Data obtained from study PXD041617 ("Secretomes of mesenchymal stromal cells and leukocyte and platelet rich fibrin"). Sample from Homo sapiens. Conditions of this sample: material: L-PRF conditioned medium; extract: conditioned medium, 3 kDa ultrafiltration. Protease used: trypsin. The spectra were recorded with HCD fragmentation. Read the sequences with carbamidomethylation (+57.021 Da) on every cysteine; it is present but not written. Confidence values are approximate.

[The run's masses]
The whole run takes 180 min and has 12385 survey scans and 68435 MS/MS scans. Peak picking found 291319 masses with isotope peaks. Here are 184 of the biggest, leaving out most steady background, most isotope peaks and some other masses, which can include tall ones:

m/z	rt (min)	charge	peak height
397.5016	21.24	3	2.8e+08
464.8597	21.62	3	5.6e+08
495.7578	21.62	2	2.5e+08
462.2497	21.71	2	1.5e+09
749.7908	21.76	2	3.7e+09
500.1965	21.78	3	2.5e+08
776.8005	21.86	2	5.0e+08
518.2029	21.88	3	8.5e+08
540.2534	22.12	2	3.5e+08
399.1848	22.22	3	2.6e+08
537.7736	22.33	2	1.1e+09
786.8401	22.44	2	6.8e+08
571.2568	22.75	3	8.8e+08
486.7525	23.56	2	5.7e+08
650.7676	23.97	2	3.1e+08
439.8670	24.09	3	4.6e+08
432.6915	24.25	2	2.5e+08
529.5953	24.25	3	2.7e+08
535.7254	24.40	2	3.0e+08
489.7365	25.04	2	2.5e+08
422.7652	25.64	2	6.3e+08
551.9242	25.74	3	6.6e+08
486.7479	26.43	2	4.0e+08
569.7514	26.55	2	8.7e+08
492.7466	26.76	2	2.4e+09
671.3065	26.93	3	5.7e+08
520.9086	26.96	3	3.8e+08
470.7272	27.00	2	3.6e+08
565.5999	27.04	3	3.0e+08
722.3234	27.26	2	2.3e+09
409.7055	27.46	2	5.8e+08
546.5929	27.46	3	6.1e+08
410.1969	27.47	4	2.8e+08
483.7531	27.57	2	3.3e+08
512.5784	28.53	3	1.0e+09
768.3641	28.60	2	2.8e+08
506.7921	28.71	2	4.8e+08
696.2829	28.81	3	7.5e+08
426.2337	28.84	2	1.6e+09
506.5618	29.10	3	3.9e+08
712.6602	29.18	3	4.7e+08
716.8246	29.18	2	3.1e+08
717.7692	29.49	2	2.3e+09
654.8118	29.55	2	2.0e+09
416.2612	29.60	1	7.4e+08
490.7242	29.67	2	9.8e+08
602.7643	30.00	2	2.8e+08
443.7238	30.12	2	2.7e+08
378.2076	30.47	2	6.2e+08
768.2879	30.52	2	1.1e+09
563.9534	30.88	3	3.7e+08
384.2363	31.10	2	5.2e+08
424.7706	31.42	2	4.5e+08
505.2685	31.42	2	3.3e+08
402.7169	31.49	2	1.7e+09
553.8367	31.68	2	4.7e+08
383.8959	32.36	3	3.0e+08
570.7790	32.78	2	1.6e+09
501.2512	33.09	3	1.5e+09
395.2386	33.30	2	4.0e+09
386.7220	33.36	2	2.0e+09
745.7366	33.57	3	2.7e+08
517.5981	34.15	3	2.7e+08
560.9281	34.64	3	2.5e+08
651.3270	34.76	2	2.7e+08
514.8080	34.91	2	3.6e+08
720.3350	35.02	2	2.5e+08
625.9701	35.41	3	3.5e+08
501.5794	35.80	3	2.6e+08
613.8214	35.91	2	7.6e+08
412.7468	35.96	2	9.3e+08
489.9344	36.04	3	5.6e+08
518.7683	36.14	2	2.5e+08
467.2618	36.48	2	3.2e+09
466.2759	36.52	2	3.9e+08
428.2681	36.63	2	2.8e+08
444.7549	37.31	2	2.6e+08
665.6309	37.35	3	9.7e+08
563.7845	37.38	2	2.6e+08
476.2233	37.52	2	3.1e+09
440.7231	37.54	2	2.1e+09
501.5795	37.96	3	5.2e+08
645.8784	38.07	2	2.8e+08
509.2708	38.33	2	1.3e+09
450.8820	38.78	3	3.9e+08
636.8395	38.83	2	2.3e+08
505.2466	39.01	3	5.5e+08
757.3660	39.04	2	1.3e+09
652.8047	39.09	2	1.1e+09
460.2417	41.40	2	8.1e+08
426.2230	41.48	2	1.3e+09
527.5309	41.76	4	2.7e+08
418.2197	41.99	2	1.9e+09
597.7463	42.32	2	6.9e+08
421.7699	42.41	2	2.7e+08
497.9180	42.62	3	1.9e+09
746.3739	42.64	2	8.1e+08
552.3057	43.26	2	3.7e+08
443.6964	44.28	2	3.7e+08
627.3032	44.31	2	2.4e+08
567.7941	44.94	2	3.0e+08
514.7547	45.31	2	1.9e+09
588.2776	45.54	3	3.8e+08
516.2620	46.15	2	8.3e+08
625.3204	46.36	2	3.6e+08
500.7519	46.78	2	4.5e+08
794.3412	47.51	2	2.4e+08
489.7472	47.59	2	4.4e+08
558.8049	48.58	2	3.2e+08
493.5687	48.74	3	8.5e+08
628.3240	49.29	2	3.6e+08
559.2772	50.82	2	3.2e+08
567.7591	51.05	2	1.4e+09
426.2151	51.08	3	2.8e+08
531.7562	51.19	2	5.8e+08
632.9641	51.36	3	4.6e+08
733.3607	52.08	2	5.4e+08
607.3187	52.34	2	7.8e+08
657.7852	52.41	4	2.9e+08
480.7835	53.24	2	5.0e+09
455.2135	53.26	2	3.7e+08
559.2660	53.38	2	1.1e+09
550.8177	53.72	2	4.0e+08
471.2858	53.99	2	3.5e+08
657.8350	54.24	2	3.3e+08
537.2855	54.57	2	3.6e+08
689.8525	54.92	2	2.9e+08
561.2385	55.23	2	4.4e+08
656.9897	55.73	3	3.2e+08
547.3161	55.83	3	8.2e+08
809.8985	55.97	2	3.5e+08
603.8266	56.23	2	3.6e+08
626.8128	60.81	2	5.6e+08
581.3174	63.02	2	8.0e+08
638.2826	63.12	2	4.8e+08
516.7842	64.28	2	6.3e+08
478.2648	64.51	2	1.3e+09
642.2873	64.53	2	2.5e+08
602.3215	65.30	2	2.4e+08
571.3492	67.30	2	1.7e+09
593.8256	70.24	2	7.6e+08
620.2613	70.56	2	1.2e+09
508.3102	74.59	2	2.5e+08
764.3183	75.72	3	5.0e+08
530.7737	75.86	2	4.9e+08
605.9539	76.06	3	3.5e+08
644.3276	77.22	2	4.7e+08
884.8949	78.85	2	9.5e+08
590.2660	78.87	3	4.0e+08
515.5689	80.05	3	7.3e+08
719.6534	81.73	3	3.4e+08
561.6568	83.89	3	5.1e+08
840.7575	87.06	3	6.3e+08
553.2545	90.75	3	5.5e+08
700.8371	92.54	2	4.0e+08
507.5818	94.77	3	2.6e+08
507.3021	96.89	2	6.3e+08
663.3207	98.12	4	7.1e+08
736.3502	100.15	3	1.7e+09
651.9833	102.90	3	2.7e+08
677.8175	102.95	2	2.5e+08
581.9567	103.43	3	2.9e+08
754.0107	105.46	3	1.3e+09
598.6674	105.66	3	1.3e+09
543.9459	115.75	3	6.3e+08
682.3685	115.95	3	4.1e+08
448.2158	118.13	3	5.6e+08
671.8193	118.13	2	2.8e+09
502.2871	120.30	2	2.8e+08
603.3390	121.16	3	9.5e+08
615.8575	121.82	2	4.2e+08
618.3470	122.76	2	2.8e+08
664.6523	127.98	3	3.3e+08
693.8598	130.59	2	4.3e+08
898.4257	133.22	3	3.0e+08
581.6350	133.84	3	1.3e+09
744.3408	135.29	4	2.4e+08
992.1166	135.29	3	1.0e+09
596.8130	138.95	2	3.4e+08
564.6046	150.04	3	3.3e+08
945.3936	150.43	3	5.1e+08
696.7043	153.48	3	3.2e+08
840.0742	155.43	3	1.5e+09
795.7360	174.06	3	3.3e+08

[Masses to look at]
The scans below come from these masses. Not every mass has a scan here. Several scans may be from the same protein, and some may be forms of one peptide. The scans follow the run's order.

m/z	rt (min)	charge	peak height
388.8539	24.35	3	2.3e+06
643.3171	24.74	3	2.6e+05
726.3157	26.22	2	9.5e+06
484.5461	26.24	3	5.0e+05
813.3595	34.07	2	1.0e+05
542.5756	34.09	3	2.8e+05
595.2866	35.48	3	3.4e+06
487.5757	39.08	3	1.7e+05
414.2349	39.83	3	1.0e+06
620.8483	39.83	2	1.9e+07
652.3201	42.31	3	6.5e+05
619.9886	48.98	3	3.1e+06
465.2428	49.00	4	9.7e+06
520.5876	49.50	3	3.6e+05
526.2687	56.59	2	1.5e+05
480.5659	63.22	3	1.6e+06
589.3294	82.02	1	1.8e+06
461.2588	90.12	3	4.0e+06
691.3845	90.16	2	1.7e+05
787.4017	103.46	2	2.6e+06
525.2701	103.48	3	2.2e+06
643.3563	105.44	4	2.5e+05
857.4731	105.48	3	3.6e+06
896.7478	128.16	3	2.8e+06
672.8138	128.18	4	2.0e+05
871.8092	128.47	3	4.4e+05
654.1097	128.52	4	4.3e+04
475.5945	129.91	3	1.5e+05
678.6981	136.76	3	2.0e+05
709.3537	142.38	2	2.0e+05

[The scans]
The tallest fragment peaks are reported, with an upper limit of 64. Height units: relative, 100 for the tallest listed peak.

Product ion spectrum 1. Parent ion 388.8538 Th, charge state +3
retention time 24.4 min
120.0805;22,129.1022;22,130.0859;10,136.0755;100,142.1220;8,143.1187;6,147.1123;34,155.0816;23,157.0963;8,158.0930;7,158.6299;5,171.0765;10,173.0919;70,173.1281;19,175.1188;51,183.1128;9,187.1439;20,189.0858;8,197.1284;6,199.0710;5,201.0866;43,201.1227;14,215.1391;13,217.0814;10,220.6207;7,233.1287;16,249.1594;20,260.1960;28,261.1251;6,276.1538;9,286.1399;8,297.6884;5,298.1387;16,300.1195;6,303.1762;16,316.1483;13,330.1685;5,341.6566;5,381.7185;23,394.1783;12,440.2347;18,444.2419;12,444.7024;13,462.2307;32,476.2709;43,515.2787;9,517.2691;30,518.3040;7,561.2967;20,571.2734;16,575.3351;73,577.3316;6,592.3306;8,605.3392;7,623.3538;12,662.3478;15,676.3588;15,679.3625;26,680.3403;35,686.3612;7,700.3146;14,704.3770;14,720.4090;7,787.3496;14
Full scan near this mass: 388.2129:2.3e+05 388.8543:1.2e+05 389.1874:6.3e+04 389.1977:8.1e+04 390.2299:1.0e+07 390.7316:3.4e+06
Call: YLTSEMHGAR
Confidence in the match: very strong, 99%
Peak annotations: imm. Y (136.0755), y1-NH3 (158.0930), y1 (175.1188), y4 2+ (220.6207), a2 (249.1594), y5 2+ (286.1399), y3 (303.1762), y6-H2O 2+ (341.6566), y7 2+ (394.1783), y4 (440.2347), y8 2+ (444.7024), y5 (571.2734), y6 (700.3146), y7 (787.3496)

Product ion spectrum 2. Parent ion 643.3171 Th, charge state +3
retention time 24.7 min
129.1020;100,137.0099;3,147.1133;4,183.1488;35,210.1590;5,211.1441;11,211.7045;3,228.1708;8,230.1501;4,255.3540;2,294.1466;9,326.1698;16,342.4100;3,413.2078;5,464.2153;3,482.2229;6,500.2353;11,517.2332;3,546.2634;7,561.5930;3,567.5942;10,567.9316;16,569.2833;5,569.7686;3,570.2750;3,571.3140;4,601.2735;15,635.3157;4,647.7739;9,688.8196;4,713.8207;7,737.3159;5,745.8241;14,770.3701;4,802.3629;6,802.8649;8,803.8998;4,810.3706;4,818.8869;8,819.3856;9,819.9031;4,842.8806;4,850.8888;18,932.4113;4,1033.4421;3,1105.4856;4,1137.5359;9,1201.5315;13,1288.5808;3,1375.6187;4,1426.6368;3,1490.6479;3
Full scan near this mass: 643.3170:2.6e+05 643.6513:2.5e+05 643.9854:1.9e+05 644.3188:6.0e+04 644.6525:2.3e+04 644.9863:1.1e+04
Call: KVPLDSSPATCHNNIM[Oxidation]K
Confidence in the match: very strong, 99%
Peak annotations: y1-H2O (129.1020), y1 (147.1133), b2-H2O (210.1590), b2-NH3 (211.1441), b2 (228.1708), y2-CH4SO (230.1501), y2 (294.1466), int PLD (326.1698), int PLDSS (500.2353), y8 2+ (517.2332), y15 3+ (567.5942), y15 3+ 13C (567.9316), b11-NH3 2+ (570.2750), y10 2+ (601.2735), y5 (635.3157), y13-CH4SO 2+ (713.8207), y13-NH3 2+ (737.3159), y13 2+ (745.8241), y14-CH4SO 2+ (770.3701), y14 2+ (802.3629), y14 2+ 13C (802.8649), y15-CH4SO 2+ (818.8869), y15-CH4SO 2+ 13C (819.3856), y15 2+ (850.8888), y7 (932.4113), y8 (1033.4421), y10 (1201.5315), y11 (1288.5808), y12 (1375.6187), y13-CH4SO (1426.6368), y13 (1490.6479)

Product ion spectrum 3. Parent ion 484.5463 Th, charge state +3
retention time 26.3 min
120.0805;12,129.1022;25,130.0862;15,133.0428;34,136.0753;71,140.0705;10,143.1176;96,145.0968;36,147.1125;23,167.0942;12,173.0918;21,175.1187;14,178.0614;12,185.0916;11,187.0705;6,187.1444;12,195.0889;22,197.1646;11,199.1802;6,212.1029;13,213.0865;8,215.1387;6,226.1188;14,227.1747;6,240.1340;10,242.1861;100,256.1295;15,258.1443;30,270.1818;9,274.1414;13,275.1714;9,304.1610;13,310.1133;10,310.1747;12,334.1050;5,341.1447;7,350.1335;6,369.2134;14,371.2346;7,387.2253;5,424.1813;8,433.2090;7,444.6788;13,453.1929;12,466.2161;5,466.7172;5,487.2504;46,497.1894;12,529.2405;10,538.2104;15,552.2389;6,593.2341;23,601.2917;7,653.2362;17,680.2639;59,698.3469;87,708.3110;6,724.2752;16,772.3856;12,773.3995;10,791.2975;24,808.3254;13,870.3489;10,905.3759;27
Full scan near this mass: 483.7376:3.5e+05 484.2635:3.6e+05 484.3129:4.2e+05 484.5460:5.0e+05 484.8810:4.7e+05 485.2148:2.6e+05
Call: TATLCPQSCEER
Confidence in the match: very strong, 99%
Peak annotations: imm. C(cam) (133.0428), a2 (145.0968), b2 (173.0918), y1 (175.1187), b3-H2O (256.1295), b3 (274.1414), y2 (304.1610), b4-H2O (369.2134), b4 (387.2253), y7-NH3 2+ (444.6788), y7 2+ (453.1929), b5-H2O (529.2405), y4 (593.2341), y5 (680.2639), y6-NH3 (791.2975), y6 (808.3254), y7 (905.3759)

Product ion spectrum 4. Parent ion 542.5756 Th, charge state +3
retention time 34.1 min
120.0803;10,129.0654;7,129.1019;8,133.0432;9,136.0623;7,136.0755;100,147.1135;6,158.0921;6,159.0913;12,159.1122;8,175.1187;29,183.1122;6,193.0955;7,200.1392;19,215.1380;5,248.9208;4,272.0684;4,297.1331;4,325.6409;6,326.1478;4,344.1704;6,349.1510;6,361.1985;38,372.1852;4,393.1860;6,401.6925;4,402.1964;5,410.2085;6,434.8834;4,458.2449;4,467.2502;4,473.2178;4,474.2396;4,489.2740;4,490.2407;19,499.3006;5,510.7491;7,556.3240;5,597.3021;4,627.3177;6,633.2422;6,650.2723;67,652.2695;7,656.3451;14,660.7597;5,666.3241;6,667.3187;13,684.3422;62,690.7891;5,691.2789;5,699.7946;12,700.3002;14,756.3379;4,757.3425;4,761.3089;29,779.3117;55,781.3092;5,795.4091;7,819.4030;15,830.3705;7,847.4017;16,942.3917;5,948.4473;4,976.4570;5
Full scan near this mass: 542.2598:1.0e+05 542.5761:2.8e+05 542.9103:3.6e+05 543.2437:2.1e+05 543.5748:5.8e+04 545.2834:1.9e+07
Call: NLRENGYECEWR
Confidence in the match: very strong, 99%
Peak annotations: imm. C(cam) (133.0432), imm. Y (136.0755), y1-NH3 (158.0921), imm. W (159.0913), y1 (175.1187), a2 (200.1392), y4 2+ (325.6409), y2-NH3 (344.1704), y2 (361.1985), y3-NH3 (473.2178), y3 (490.2407), b5 (627.3177), y4-NH3 (633.2422), y4 (650.2723), a6 (656.3451), b6-H2O (666.3241), b6-NH3 (667.3187), b6 (684.3422), y10-H2O 2+ (690.7891), y10-NH3 2+ (691.2789), y10 2+ (699.7946), y10 2+ 13C (700.3002), y11 2+ (756.3379), y5-H2O (761.3089), y5 (779.3117), b7-NH3 (830.3705), b7 (847.4017), a8 (948.4473), b8 (976.4570)

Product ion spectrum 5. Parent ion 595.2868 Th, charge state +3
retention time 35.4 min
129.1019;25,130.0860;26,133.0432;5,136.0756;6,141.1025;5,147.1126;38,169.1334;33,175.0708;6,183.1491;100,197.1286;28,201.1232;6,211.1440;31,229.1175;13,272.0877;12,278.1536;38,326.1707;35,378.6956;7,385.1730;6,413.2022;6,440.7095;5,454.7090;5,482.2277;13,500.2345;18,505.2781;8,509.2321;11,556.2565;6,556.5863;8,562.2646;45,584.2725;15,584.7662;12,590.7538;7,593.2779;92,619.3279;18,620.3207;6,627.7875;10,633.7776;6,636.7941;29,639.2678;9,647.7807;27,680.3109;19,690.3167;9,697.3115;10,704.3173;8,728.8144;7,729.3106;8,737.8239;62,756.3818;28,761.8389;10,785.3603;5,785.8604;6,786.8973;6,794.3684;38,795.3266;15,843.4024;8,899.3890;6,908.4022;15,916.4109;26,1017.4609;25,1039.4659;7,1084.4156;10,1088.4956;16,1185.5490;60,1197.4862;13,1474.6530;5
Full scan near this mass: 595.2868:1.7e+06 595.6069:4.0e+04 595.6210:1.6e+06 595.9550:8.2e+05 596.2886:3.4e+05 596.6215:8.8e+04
Call: VPLDSSPATCHNNIMK
Confidence in the match: very strong, 99%
Peak annotations: y1-H2O (129.1019), y1-NH3 (130.0860), imm. C(cam) (133.0432), y1 (147.1126), a2 (169.1334), int SS (175.0708), int PL-CO (183.1491), b2 (197.1286), int LD-CO (201.1232), int PL (211.1440), int LD (229.1175), y2 (278.1536), int PLD (326.1707), y6 2+ (378.6956), int PLDS (413.2022), int PLDSS (500.2345), y4 (505.2781), y8 2+ (509.2321), y15 3+ (562.2646), y10-H2O 2+ (584.2725), y10-NH3 2+ (584.7662), y10 2+ (593.2779), y5 (619.3279), y11-H2O 2+ (627.7875), y11 2+ (636.7941), y12 2+ (680.3109), b13 2+ (697.3115), y13-H2O 2+ (728.8144), y13-NH3 2+ (729.3106), y13 2+ (737.8239), y6 (756.3818), y14-H2O 2+ (785.3603), y14-NH3 2+ (785.8604), y14 2+ (794.3684), y7-NH3 (899.3890), y7 (916.4109), y8 (1017.4609), y9 (1088.4956), y10 (1185.5490), y13 (1474.6530)

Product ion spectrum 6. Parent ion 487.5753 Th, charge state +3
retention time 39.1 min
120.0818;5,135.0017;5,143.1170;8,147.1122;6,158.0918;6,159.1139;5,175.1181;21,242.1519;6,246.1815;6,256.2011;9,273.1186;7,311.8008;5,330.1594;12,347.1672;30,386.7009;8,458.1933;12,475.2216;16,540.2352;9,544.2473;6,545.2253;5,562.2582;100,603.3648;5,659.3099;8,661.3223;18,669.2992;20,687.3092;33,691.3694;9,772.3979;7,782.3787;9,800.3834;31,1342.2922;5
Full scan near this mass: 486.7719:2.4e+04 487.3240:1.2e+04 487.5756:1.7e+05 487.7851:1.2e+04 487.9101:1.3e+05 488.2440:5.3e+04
Call: LSDHSFLVSQGDR
Confidence in the match: very strong, 99%
Peak annotations: imm. F (120.0818), y1-NH3 (158.0918), y1 (175.1181), y2-NH3 (273.1186), y3 (347.1672), y4-NH3 (458.1933), y4 (475.2216), b5 (540.2352), y5-H2O (544.2473), y5-NH3 (545.2253), y5 (562.2582), a6 (659.3099), y6 (661.3223), b6-H2O (669.2992), b6 (687.3092), a7 (772.3979), b7-H2O (782.3787), b7 (800.3834)

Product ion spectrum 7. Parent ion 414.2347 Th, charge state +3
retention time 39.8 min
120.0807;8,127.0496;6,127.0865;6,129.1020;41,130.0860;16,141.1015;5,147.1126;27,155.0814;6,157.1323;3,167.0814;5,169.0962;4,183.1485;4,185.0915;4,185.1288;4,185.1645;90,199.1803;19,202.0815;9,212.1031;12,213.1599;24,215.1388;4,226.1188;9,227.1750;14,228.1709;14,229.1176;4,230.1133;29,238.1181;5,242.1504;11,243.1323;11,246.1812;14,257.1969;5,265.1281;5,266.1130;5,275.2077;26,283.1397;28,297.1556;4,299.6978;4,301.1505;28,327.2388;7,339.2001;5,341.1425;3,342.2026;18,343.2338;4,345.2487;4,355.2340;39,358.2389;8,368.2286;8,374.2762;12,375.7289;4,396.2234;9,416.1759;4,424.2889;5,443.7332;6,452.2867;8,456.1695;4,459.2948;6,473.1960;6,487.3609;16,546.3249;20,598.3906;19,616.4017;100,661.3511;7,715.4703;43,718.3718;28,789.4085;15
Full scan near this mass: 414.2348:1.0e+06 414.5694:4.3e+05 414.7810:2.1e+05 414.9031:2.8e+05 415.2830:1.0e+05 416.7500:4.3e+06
Call: ILAGPAGDSNVVK
Confidence in the match: very strong, 99%
Peak annotations: y1-H2O (129.1020), y1-NH3 (130.0860), y1 (147.1126), a2 (199.1803), int AGP (226.1188), b2 (227.1750), y2-H2O (228.1709), int LAG (242.1504), y2 (246.1812), int GPAG (283.1397), int AGPA (297.1556), int SNV (301.1505), y3-H2O (327.2388), int LAGP (339.2001), int PAGD (341.1425), y3 (345.2487), b4 (355.2340), int DSNV (416.1759), a5 (424.2889), y9 2+ (443.7332), b5 (452.2867), y4 (459.2948), y5 (546.3249), y6 (661.3511), y7 (718.3718), y8 (789.4085)

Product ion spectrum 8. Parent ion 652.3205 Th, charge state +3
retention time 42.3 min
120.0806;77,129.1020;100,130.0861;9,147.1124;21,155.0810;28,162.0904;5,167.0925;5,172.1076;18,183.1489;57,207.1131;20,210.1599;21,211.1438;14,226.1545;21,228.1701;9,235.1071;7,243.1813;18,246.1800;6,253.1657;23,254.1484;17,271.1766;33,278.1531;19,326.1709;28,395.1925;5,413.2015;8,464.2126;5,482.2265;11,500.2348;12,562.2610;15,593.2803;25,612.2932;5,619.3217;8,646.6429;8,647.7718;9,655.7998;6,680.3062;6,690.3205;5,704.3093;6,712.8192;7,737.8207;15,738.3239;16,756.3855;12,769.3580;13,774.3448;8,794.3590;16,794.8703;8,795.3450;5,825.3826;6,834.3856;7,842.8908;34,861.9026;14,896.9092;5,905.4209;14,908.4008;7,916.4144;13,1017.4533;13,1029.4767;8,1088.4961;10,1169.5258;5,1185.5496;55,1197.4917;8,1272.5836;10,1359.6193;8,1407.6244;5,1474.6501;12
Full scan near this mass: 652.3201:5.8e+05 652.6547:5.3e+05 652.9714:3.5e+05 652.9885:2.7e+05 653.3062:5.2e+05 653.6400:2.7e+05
Against scan 5, this peptide measures about 171.10 Da heavier. Recurring here: scan 5's y9, y10, y10 2+, y12 2+, y13, y13 2+, y14 2+ and y15 3+.
Call: [Carbamyl]-KVPLDSSPATCHNNIMK
Confidence in the match: strong, 90%
Peak annotations: y1-H2O (129.1020), y1-NH3 (130.0861), y1 (147.1124), b1 (172.1076), int PL-CO (183.1489), int PL (211.1438), a2 (243.1813), b2-H2O (253.1657), b2-NH3 (254.1484), b2 (271.1766), y2 (278.1531), int PLD (326.1709), int PLDS (413.2015), y8-H2O 2+ (500.2348), y15 3+ (562.2610), y10 2+ (593.2803), y5 (619.3217), precursor-NH3 3+ (646.6429), y12 2+ (680.3062), y13 2+ (737.8207), y13 2+ 13C (738.3239), y6 (756.3855), b14-NH3 2+ (774.3448), y14 2+ (794.3590), y15-NH3 2+ (834.3856), y15 2+ (842.8908), y7 (916.4144), y8 (1017.4533), y9 (1088.4961), y10 (1185.5496), y11 (1272.5836), y12 (1359.6193), y13 (1474.6501)

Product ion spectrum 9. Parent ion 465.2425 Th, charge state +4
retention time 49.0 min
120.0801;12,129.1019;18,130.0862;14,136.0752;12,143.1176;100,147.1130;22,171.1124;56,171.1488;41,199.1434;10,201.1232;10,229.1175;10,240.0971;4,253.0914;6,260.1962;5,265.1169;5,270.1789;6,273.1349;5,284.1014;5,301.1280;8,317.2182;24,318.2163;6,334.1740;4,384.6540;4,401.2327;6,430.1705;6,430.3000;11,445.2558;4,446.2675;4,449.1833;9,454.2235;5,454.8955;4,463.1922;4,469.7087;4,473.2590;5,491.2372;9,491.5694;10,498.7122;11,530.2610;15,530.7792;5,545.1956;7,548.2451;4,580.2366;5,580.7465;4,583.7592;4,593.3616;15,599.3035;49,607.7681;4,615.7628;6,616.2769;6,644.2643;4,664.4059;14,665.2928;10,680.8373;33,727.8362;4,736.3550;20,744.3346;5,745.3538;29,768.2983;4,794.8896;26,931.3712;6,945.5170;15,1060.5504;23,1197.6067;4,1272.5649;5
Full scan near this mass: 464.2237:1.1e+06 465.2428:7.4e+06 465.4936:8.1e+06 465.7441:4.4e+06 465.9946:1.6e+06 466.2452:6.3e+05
Call: VAVVEYHDGSHAYIGLK
Confidence in the match: very strong, 99%
Peak annotations: y1-H2O (129.1019), y1-NH3 (130.0862), imm. Y (136.0752), a2 (143.1176), y1 (147.1130), b2 (171.1124), int VV-CO (171.1488), int VV (199.1434), int VE-CO (201.1232), int VE (229.1175), int HD (253.0914), y2 (260.1962), b3 (270.1789), int YH-CO (273.1349), int YH (301.1280), y3 (317.2182), int YIG (334.1740), y7 2+ (401.2327), int EYH (430.1705), y4 (430.3000), y12 3+ (454.2235), y9 2+ (473.2590), y14 3+ (530.2610), y10 2+ (530.7792), int EYHD (545.1956), y5 (593.3616), y11 2+ (599.3035), y6 (664.4059), y12 2+ (680.8373), y13-H2O 2+ (736.3550), y13 2+ (745.3538), y14 2+ (794.8896), y9 (945.5170), y10 (1060.5504), y11 (1197.6067)

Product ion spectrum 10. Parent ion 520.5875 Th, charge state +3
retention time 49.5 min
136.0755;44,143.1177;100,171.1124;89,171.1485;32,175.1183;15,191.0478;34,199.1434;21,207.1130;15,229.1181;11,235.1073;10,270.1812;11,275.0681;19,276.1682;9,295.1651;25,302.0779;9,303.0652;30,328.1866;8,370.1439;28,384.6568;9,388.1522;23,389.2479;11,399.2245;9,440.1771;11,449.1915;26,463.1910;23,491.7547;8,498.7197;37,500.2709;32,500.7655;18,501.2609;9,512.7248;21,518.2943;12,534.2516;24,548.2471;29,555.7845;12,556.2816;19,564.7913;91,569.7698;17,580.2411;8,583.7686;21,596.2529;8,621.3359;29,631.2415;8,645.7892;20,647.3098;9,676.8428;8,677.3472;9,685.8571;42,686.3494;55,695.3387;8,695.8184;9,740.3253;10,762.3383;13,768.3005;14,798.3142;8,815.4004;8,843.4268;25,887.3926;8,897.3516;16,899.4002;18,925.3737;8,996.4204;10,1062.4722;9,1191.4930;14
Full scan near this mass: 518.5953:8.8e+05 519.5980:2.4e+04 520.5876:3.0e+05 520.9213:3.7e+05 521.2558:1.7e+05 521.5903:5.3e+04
Relative to scan 9, this peptide measures about 298.20 Da lighter. Recurring here: scan 9's b2 and b3. Shifted by that mass, divided by the ion's charge: scan 9's y5 to 295.1651 (y2 here), y9 to 647.3098 (y6 here), y10 to 762.3383 (y7 here), y11 to 899.4002 (y8 here), y13 2+ to 596.2529 (y10 2+ here).
Call: VAVVEYHDGSHAYI
Confidence in the match: very strong, 99%
Peak annotations: imm. Y (136.0755), a2 (143.1177), b2 (171.1124), b3 (270.1812), y2 (295.1651), int VVE (328.1866), int AVVE (399.2245), y10 2+ (596.2529), y11 2+ (645.7892), y6 (647.3098), y7 (762.3383), y8 (899.4002), y9 (1062.4722), y10 (1191.4930)

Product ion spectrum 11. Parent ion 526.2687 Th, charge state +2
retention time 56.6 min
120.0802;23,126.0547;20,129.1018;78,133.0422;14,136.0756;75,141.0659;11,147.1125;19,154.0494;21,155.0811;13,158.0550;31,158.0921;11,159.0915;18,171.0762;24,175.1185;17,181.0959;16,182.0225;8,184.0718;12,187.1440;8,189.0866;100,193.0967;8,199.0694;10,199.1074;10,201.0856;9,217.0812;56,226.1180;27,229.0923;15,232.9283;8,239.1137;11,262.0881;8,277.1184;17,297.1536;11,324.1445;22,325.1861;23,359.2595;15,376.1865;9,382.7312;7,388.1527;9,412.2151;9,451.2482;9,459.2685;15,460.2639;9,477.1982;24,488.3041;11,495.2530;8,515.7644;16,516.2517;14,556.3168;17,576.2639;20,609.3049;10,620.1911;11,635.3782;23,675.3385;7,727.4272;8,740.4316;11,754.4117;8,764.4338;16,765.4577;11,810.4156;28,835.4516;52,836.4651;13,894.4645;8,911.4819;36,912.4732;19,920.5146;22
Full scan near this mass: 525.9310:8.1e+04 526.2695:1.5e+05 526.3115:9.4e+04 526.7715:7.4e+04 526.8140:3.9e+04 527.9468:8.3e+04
Call: SEAEFEVLK
Confidence in the match: very strong, 99%
Peak annotations: imm. F (120.0802), y1-H2O (129.1018), y1 (147.1125), a2 (189.0866), b2-H2O (199.0694), b2 (217.0812), y3 (359.2595), int FEV (376.1865), int EAEF (477.1982), y4 (488.3041), y5 (635.3782), y6 (764.4338), y7 (835.4516)

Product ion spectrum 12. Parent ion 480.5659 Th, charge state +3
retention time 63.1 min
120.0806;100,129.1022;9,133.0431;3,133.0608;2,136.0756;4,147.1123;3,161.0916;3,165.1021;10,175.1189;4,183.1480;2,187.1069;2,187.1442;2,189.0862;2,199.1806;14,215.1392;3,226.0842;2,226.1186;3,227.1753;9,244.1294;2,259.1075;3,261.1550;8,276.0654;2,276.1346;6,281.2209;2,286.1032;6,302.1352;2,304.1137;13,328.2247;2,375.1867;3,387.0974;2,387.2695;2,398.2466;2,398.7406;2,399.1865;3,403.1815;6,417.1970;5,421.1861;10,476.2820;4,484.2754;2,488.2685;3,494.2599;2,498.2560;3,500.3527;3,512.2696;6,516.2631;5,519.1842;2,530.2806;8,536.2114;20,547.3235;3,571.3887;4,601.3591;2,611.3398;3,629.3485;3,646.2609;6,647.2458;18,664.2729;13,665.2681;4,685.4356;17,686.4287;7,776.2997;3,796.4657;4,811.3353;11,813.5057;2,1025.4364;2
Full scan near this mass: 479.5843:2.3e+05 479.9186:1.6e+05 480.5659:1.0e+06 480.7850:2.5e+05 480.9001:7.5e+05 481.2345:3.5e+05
Call: ILTSDVFQDCNK
Confidence in the match: very strong, 99%
Peak annotations: imm. F (120.0806), y1-H2O (129.1022), imm. C(cam) (133.0431), y1 (147.1123), int TS-CO (161.0916), int LT-CO (187.1442), int TS (189.0862), a2 (199.1806), int LT (215.1392), b2 (227.1753), y2-NH3 (244.1294), y2 (261.1550), int DC (276.0654), int TSD-H2O (286.1032), int SDV (302.1352), int TSD (304.1137), b3 (328.2247), int TSDV (403.1815), int LTSD (417.1970), y3 (421.1861), b5-H2O (512.2696), y4-NH3 (519.1842), b5 (530.2806), y4 (536.2114), b6-H2O (611.3398), b6 (629.3485), y5-H2O (646.2609), y5-NH3 (647.2458), y5 (664.2729), y6 (811.3353), y8 (1025.4364)
Probable co-eluting peptide: FQNALLVR (2+, m/z 480.78): y1 (175.1189), b2 (276.1346), y3 (387.2695), y4 (500.3527), y5 (571.3887), y6 (685.4356)

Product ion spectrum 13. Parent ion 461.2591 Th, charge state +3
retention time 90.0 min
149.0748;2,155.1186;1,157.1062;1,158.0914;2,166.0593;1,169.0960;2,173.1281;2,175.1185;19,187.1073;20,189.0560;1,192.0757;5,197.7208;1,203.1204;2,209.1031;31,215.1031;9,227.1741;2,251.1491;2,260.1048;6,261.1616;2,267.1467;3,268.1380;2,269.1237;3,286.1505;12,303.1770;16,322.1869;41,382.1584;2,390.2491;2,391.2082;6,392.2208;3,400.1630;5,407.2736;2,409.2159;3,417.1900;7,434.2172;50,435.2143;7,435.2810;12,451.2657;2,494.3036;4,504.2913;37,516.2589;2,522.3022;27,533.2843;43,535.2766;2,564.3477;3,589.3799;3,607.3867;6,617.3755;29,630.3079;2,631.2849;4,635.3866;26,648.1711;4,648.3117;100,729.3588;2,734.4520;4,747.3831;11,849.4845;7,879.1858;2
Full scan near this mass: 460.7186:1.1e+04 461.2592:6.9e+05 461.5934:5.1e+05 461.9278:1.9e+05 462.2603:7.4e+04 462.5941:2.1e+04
Call: AHLLSLVDVMQR
Confidence in the match: very strong, 99%
Peak annotations: y1-H2O (157.1062), y1-NH3 (158.0914), y1 (175.1185), int VD-CO (187.1073), b2 (209.1031), int VD (215.1031), int LL (227.1741), int HL (251.1491), int MQ (260.1048), y4 2+ (267.1467), y2-NH3 (286.1505), y2 (303.1770), b3 (322.1869), y3-NH3 (417.1900), y3 (434.2172), int HLLS (451.2657), b5-H2O (504.2913), y4-NH3 (516.2589), b5 (522.3022), y4 (533.2843), b6-H2O (617.3755), y5-H2O (630.3079), y5-NH3 (631.2849), b6 (635.3866), y5 (648.3117), b7 (734.4520), y6 (747.3831), b8 (849.4845)

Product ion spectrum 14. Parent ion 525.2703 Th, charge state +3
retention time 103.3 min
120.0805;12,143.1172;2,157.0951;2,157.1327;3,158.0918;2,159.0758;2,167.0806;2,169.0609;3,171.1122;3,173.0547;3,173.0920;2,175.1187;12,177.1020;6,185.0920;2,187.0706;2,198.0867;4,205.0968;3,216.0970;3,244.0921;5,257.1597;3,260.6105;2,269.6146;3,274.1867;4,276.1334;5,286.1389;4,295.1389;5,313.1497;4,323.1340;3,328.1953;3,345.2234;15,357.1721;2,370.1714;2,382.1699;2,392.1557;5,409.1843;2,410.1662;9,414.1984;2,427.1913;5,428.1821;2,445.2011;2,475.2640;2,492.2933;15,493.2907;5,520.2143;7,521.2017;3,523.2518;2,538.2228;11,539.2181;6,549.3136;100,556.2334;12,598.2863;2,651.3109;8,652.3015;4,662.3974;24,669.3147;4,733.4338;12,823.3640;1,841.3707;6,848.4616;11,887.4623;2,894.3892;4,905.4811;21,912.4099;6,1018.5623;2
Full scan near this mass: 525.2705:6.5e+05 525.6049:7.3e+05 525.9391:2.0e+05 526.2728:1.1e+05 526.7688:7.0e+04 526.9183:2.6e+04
Call: EGGPSQIGDALGFAVR
Confidence in the match: very strong, 99%
Peak annotations: imm. F (120.0805), int IG-CO (143.1172), int PS-CO (157.0951), y1-NH3 (158.0918), a2 (159.0758), int PS-H2O (167.0806), b2-H2O (169.0609), int IG (171.1122), int GD (173.0547), y1 (175.1187), int GF-CO (177.1020), int PS (185.0920), b2 (187.0706), int GF (205.0968), a3 (216.0970), b3 (244.0921), y2-NH3 (257.1597), y2 (274.1867), int GFA (276.1334), int IGD (286.1389), int PSQ-H2O (295.1389), int PSQ (313.1497), b4-H2O (323.1340), y3-NH3 (328.1953), y3 (345.2234), int GPSQ (370.1714), b5-H2O (410.1662), int QIGD (414.1984), y4-NH3 (475.2640), y4 (492.2933), b6-H2O (538.2228), y5 (549.3136), b6 (556.2334), int PSQIGD (598.2863), b7-H2O (651.3109), y6 (662.3974), b7 (669.3147), y7 (733.4338), b9-H2O (823.3640), b9 (841.3707), y8 (848.4616), b10-H2O (894.3892), y9 (905.4811), b10 (912.4099), y10 (1018.5623)

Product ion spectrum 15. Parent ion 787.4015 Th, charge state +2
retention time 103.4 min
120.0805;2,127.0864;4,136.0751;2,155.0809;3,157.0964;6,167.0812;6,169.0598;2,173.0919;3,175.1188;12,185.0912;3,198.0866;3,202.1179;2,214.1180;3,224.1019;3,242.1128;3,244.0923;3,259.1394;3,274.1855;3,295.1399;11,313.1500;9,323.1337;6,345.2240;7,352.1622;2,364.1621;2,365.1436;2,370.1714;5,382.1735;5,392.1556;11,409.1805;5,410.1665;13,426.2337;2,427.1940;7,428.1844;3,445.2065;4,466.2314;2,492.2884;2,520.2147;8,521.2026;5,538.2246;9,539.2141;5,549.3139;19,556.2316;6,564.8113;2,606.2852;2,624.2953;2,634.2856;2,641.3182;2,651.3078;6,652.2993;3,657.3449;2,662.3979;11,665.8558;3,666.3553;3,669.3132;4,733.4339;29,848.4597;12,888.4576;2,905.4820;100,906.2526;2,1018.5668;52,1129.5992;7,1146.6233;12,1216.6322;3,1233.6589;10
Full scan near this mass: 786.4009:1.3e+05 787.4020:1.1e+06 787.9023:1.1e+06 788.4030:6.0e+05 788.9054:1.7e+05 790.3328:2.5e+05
The same neutral mass as scan 14, at another charge and at about the same time. The peaks in common include that scan's y3, y4, y5, y6, y7, y8, y9 and y10.
Call: EGGPSQIGDALGFAVR
Confidence in the match: very strong, 99%
Peak annotations: imm. F (120.0805), int GP-CO (127.0864), int GP (155.0809), int PS-CO (157.0964), int PS-H2O (167.0812), b2-H2O (169.0598), y1 (175.1188), int PS (185.0912), int GPS-H2O (224.1019), int GPS (242.1128), b3 (244.0923), y2 (274.1855), int PSQ-H2O (295.1399), int PSQ (313.1500), b4-H2O (323.1337), y3 (345.2240), int GPSQ (370.1714), b5-H2O (410.1665), int PSQI (426.2337), y4 (492.2884), b6-H2O (538.2246), b6-NH3 (539.2141), y5 (549.3139), b6 (556.2316), y11-H2O 2+ (564.8113), b7-H2O (651.3078), y13-NH3 2+ (657.3449), y6 (662.3979), y13 2+ (665.8558), y13 2+ 13C (666.3553), b7 (669.3132), y7 (733.4339), y8 (848.4597), y9-NH3 (888.4576), y9 (905.4820), y10 (1018.5668), y11-NH3 (1129.5992), y11 (1146.6233), y12-NH3 (1216.6322), y12 (1233.6589)

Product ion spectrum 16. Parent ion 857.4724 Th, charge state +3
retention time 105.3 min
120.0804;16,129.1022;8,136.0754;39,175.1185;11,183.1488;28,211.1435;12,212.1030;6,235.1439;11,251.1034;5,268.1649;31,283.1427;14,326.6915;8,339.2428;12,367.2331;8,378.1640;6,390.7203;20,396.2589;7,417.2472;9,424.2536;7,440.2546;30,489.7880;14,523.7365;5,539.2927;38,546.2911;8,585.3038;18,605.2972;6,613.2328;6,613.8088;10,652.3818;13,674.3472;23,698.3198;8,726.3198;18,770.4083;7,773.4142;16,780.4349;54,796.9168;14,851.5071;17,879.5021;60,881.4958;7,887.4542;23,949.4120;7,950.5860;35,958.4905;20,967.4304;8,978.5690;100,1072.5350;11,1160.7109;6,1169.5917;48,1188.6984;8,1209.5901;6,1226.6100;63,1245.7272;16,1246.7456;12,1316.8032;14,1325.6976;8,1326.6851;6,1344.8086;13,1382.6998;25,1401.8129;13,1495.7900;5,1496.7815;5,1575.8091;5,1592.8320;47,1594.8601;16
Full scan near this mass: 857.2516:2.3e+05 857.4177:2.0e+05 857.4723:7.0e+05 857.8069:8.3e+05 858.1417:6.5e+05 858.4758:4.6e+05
Call: RLPGDIQVVPIGVGPNANVQELER
Confidence in the match: very strong, 99%
Peak annotations: y1 (175.1185), int LP-CO (183.1488), int LP (211.1435), int PN (212.1030), int LPG (268.1649), b6 2+ (326.6915), int VPIG (367.2331), b7 2+ (390.7203), y3 (417.2472), int QVVP (424.2536), b8 2+ (440.2546), b9 2+ (489.7880), b5 (539.2927), y4 (546.2911), y10 2+ (585.3038), y11-NH3 2+ (605.2972), y11 2+ (613.8088), b6 (652.3818), y5 (674.3472), y6 (773.4142), b7 (780.4349), y15 2+ (796.9168), a8 (851.5071), b8 (879.5021), y7 (887.4542), y8 (958.4905), b9 (978.5690), y9 (1072.5350), a11 (1160.7109), y10 (1169.5917), b11 (1188.6984), y11-NH3 (1209.5901), y11 (1226.6100), b12 (1245.7272), a13 (1316.8032), y12 (1325.6976), b13 (1344.8086), y13 (1382.6998), b14 (1401.8129), y14 (1495.7900), y14 13C (1496.7815), y15-NH3 (1575.8091), y15 (1592.8320)

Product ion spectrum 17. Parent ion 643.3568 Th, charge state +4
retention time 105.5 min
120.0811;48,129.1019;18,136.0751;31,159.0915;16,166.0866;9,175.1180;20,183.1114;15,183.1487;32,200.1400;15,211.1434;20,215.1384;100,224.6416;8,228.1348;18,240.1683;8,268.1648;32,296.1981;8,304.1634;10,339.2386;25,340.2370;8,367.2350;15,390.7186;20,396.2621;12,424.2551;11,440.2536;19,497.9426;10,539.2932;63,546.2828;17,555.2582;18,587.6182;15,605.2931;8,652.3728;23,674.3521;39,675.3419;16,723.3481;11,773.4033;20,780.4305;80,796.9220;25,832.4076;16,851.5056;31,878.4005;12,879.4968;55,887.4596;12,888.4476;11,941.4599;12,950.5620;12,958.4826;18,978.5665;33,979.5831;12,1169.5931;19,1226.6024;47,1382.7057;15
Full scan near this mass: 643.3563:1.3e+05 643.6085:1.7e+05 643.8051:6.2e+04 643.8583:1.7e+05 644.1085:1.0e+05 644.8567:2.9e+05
The same neutral mass as scan 16, in a different charge state and at about the same time. The peaks in common include that scan's y5, y6, y7, y8, y10, y11, y13 and y15 2+.
Call: RLPGDIQVVPIGVGPNANVQELER
Confidence in the match: very strong, 99%
Peak annotations: y1 (175.1180), int LP-CO (183.1487), int QV-CO (200.1400), int LP (211.1434), int QV (228.1348), int LPG (268.1648), y2 (304.1634), b7 2+ (390.7186), int QVVP (424.2551), b8 2+ (440.2536), b5 (539.2932), y4 (546.2828), y11-NH3 2+ (605.2931), b6 (652.3728), y5 (674.3521), y6 (773.4033), b7 (780.4305), y15 2+ (796.9220), a8 (851.5056), b8 (879.4968), y7 (887.4596), y8-NH3 (941.4599), y8 (958.4826), b9 (978.5665), y10 (1169.5931), y11 (1226.6024), y13 (1382.7057)

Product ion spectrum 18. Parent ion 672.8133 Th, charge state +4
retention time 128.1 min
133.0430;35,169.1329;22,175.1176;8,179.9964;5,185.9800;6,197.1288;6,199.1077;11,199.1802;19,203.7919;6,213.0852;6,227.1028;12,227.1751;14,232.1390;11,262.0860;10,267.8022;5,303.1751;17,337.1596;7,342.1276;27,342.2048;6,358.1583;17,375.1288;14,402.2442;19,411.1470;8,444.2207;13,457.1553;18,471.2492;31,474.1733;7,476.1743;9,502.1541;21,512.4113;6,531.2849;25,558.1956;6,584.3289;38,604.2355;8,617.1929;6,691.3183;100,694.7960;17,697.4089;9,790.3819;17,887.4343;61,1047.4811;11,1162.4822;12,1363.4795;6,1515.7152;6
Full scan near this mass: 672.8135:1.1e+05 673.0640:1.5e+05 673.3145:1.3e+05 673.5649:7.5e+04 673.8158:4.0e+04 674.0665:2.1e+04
Call: ILDELLQTCVDPEDCPVCEVAGR
Confidence in the match: very strong, 99%
Peak annotations: imm. C(cam) (133.0430), int PV-CO (169.1329), y1 (175.1176), int PV (197.1288), int PE-CO (199.1077), a2 (199.1802), int DP (213.0852), int PE (227.1028), b2 (227.1751), y2 (232.1390), int TC (262.0860), y3 (303.1751), y6-H2O 2+ (337.1596), int DPE (342.1276), b3 (342.2048), int LDE (358.1583), int CVD (375.1288), y4 (402.2442), y8 2+ (444.2207), int DPED (457.1553), int TCVD (476.1743), int PEDC (502.1541), y5 (531.2849), b5 (584.3289), y6 (691.3183), y12 2+ (694.7960), b6 (697.4089), y7 (790.3819), y8 (887.4343), y10 (1162.4822)

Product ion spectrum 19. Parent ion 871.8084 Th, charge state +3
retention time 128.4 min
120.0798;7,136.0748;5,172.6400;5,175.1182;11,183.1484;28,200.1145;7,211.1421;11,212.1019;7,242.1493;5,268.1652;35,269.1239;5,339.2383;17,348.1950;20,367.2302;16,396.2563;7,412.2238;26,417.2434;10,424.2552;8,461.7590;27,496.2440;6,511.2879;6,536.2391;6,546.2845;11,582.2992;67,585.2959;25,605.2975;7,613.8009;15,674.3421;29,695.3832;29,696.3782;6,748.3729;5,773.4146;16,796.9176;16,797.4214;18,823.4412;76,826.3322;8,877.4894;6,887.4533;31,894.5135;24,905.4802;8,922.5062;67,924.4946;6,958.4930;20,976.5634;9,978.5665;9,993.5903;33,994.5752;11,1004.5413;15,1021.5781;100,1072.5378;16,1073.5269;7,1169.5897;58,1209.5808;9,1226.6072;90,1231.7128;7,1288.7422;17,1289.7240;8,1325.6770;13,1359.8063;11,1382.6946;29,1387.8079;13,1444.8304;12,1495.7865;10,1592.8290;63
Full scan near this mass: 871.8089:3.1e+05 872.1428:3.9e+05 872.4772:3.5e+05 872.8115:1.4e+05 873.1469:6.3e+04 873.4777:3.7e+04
Against scan 17, the neutral mass is about 43.01 Da heavier. The peaks in common include that scan's y5, y6, y7, y8, y10, y11, y13 and y15 2+. Moved by the same mass, divided by the ion's charge: that scan's b5 to 582.2992, b6 to 695.3832, b7 to 823.4412, b7 2+ to 412.2238, b8 to 922.5062.
Call: [Carbamyl]-RLPGDIQVVPIGVGPNANVQELER
Confidence in the match: strong, 85%
Peak annotations: y1 (175.1182), int LP-CO (183.1484), b1 (200.1145), int LP (211.1421), int PN (212.1019), int IQ (242.1493), int LPG (268.1652), int GPN (269.1239), b6 2+ (348.1950), int VPIG (367.2302), b7 2+ (412.2238), y3 (417.2434), int QVVP (424.2552), b8 2+ (461.7590), b9 2+ (511.2879), y4 (546.2845), b5 (582.2992), y10 2+ (585.2959), y11-NH3 2+ (605.2975), y11 2+ (613.8009), y5 (674.3421), b6 (695.3832), y6 (773.4146), y15 2+ (796.9176), y15 2+ 13C (797.4214), b7 (823.4412), y7 (887.4533), a8 (894.5135), b8-NH3 (905.4802), b8 (922.5062), y8 (958.4930), b9-NH3 (1004.5413), b9 (1021.5781), y9 (1072.5378), y10 (1169.5897), y11-NH3 (1209.5808), y11 (1226.6072), b11 (1231.7128), b12 (1288.7422), y12 (1325.6770), a13 (1359.8063), y13 (1382.6946), b13 (1387.8079), b14 (1444.8304), y14 (1495.7865), y15 (1592.8290)

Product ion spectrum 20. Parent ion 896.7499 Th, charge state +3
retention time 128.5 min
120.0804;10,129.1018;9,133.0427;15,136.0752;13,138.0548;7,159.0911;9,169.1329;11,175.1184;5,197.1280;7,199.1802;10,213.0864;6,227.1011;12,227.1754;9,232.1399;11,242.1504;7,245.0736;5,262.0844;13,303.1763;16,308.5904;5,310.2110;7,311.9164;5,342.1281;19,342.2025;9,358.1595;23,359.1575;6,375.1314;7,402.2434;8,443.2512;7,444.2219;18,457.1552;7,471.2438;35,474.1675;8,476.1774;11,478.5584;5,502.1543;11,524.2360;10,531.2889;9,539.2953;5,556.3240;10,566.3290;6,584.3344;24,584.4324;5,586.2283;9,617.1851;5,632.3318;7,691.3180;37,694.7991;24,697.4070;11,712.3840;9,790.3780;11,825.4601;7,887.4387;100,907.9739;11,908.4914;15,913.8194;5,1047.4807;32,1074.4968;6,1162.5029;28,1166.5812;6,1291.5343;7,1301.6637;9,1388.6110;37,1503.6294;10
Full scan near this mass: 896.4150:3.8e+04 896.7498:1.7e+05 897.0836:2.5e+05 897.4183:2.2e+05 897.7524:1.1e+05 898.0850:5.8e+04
Same neutral mass as scan 18, at another charge and at about the same time. Recurring here: that scan's y4, y5, y6, y7, y8, y8 2+, y10 and y12 2+.
Call: ILDELLQTCVDPEDCPVCEVAGR
Confidence in the match: very strong, 99%
Peak annotations: imm. C(cam) (133.0427), int PV-CO (169.1329), y1 (175.1184), int PV (197.1280), a2 (199.1802), int DP (213.0864), int PE (227.1011), b2 (227.1754), y2 (232.1399), int LQ (242.1504), int TC (262.0844), y3 (303.1763), int DPE (342.1281), b3 (342.2025), int LDE (358.1595), int CVD (375.1314), y4 (402.2434), a4 (443.2512), y8 2+ (444.2219), int DPED (457.1552), b4 (471.2438), int TCVD (476.1774), y9 2+ (524.2360), y5 (531.2889), b5 (584.3344), y6 (691.3180), y12 2+ (694.7991), b6 (697.4070), y7 (790.3780), b7 (825.4601), y8 (887.4387), b8-H2O (908.4914), y9 (1047.4807), y10 (1162.5029), y11 (1291.5343), y12 (1388.6110), y13 (1503.6294)

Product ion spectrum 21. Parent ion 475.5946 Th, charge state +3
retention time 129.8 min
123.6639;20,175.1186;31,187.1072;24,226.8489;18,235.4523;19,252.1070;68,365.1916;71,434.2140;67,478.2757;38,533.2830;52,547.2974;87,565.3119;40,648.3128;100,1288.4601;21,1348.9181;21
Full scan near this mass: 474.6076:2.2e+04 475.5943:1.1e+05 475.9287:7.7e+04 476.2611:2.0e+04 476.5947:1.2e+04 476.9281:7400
Relative to scan 13, the neutral mass is about 43.01 Da heavier. Shared peaks include scan 13's y1, y3, y4 and y5. Shifted by that mass: that scan's b2 to 252.1070, b3 to 365.1916, b5 to 565.3119.
Call: [Carbamyl]-AHLLSLVDVMQR
Confidence in the match: strong, 90%
Peak annotations: y1 (175.1186), b2 (252.1070), b3 (365.1916), y3 (434.2140), b4 (478.2757), y4 (533.2830), b5-H2O (547.2974), b5 (565.3119), y5 (648.3128)

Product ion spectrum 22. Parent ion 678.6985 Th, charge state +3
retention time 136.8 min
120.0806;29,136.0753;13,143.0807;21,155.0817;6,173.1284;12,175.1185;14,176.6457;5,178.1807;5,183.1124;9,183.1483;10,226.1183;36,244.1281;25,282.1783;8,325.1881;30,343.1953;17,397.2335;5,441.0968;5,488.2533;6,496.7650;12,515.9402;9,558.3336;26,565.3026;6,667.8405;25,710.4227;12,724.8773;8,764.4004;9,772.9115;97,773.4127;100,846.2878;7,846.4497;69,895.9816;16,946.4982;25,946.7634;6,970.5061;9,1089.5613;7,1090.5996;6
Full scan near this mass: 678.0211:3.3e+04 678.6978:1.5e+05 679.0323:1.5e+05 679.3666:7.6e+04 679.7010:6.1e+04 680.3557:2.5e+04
Call: [Carbamyl]-VTVFPIGIGDRYDAAQLR
Confidence in the match: weak, 40%
Peak annotations: imm. F (120.0806), imm. Y (136.0753), b1 (143.0807), y1 (175.1185), b2-H2O (226.1183), b2 (244.1281), b3-H2O (325.1881), b3 (343.1953), y8-NH3 2+ (488.2533), y8 2+ (496.7650), y5 (558.3336), y12 2+ (667.8405), y14-NH3 2+ (764.4004), y14 2+ (772.9115), y14 2+ 13C (773.4127), y15 2+ (846.4497), y16 2+ (895.9816), y17 2+ (946.4982)

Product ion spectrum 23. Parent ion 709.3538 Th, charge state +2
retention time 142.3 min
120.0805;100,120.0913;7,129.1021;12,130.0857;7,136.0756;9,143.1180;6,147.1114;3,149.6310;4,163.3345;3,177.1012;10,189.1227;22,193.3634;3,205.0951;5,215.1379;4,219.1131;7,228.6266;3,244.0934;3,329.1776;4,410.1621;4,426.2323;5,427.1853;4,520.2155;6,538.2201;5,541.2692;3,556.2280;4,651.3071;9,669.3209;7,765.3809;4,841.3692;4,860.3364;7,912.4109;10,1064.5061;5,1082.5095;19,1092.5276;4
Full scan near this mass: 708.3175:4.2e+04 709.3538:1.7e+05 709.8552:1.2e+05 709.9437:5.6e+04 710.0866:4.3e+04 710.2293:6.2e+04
Relative to scan 15, the neutral mass is about 156.10 Da lighter. The peaks in common include that scan's b3, b6 and b7. Moved by the same mass: scan 15's y3 to 189.1227 (y2 here).
Call: EGGPSQIGDALGFAV
Confidence in the match: very strong, 99%
Peak annotations: imm. F (120.0805), int GF-CO (177.1012), y2 (189.1227), int GF (205.0951), int FA (219.1131), b3 (244.0934), b5-H2O (410.1621), int PSQI (426.2323), b6-H2O (538.2201), b6 (556.2280), b7-H2O (651.3071), b7 (669.3209), b9 (841.3692), b10 (912.4109), b12-H2O (1064.5061), b12 (1082.5095)

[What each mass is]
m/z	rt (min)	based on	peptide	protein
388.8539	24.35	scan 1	YLTSEMHGAR	VWF
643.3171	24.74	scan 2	KVPLDSSPATCHNNIM[Oxidation]K	VWF
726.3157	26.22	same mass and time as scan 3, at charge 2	TATLCPQSCEER	VWF
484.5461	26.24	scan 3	TATLCPQSCEER	VWF
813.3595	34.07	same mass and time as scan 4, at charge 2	NLRENGYECEWR	VWF
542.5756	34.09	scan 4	NLRENGYECEWR	VWF
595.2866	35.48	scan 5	VPLDSSPATCHNNIMK	VWF
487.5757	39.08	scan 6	LSDHSFLVSQGDR	VWF
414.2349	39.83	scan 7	ILAGPAGDSNVVK	VWF
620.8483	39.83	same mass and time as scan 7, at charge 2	ILAGPAGDSNVVK	VWF
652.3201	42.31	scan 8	[Carbamyl]-KVPLDSSPATCHNNIMK	VWF
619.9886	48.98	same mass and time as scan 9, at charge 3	VAVVEYHDGSHAYIGLK	VWF
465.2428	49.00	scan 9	VAVVEYHDGSHAYIGLK	VWF
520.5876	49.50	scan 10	VAVVEYHDGSHAYI	VWF
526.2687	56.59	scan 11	SEAEFEVLK	VWF
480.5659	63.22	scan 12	ILTSDVFQDCNK	VWF
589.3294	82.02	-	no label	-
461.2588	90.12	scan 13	AHLLSLVDVMQR	VWF
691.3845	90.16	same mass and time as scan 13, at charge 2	AHLLSLVDVMQR	VWF
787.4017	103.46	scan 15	EGGPSQIGDALGFAVR	VWF
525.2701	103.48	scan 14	EGGPSQIGDALGFAVR	VWF
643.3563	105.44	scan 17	RLPGDIQVVPIGVGPNANVQELER	VWF
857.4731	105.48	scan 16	RLPGDIQVVPIGVGPNANVQELER	VWF
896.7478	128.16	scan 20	ILDELLQTCVDPEDCPVCEVAGR	VWF
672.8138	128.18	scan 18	ILDELLQTCVDPEDCPVCEVAGR	VWF
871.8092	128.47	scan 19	[Carbamyl]-RLPGDIQVVPIGVGPNANVQELER	VWF
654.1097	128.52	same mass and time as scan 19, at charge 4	[Carbamyl]-RLPGDIQVVPIGVGPNANVQELER	VWF
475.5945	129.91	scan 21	[Carbamyl]-AHLLSLVDVMQR	VWF
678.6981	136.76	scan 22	[Carbamyl]-VTVFPIGIGDRYDAAQLR (only a guess)	VWF, if the peptide is right
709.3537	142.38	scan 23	EGGPSQIGDALGFAV	VWF

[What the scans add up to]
- Scans 1, 2, 3, 4, 5, 6, 7, 8, 9, 10, 11, 12, 13, 14, 15, 16, 17, 18, 19, 20, 21 and 23: 16 peptides of von Willebrand factor (VWF, P04275). These scans cover residues 1036-1052, 1062-1073, 1122-1145, 1182-1204, 1289-1297, 1316-1332, 1585-1597, 1618-1641, 1752-1789 and 1838-1850 of its 2813 residues. Scan 22 may belong here too.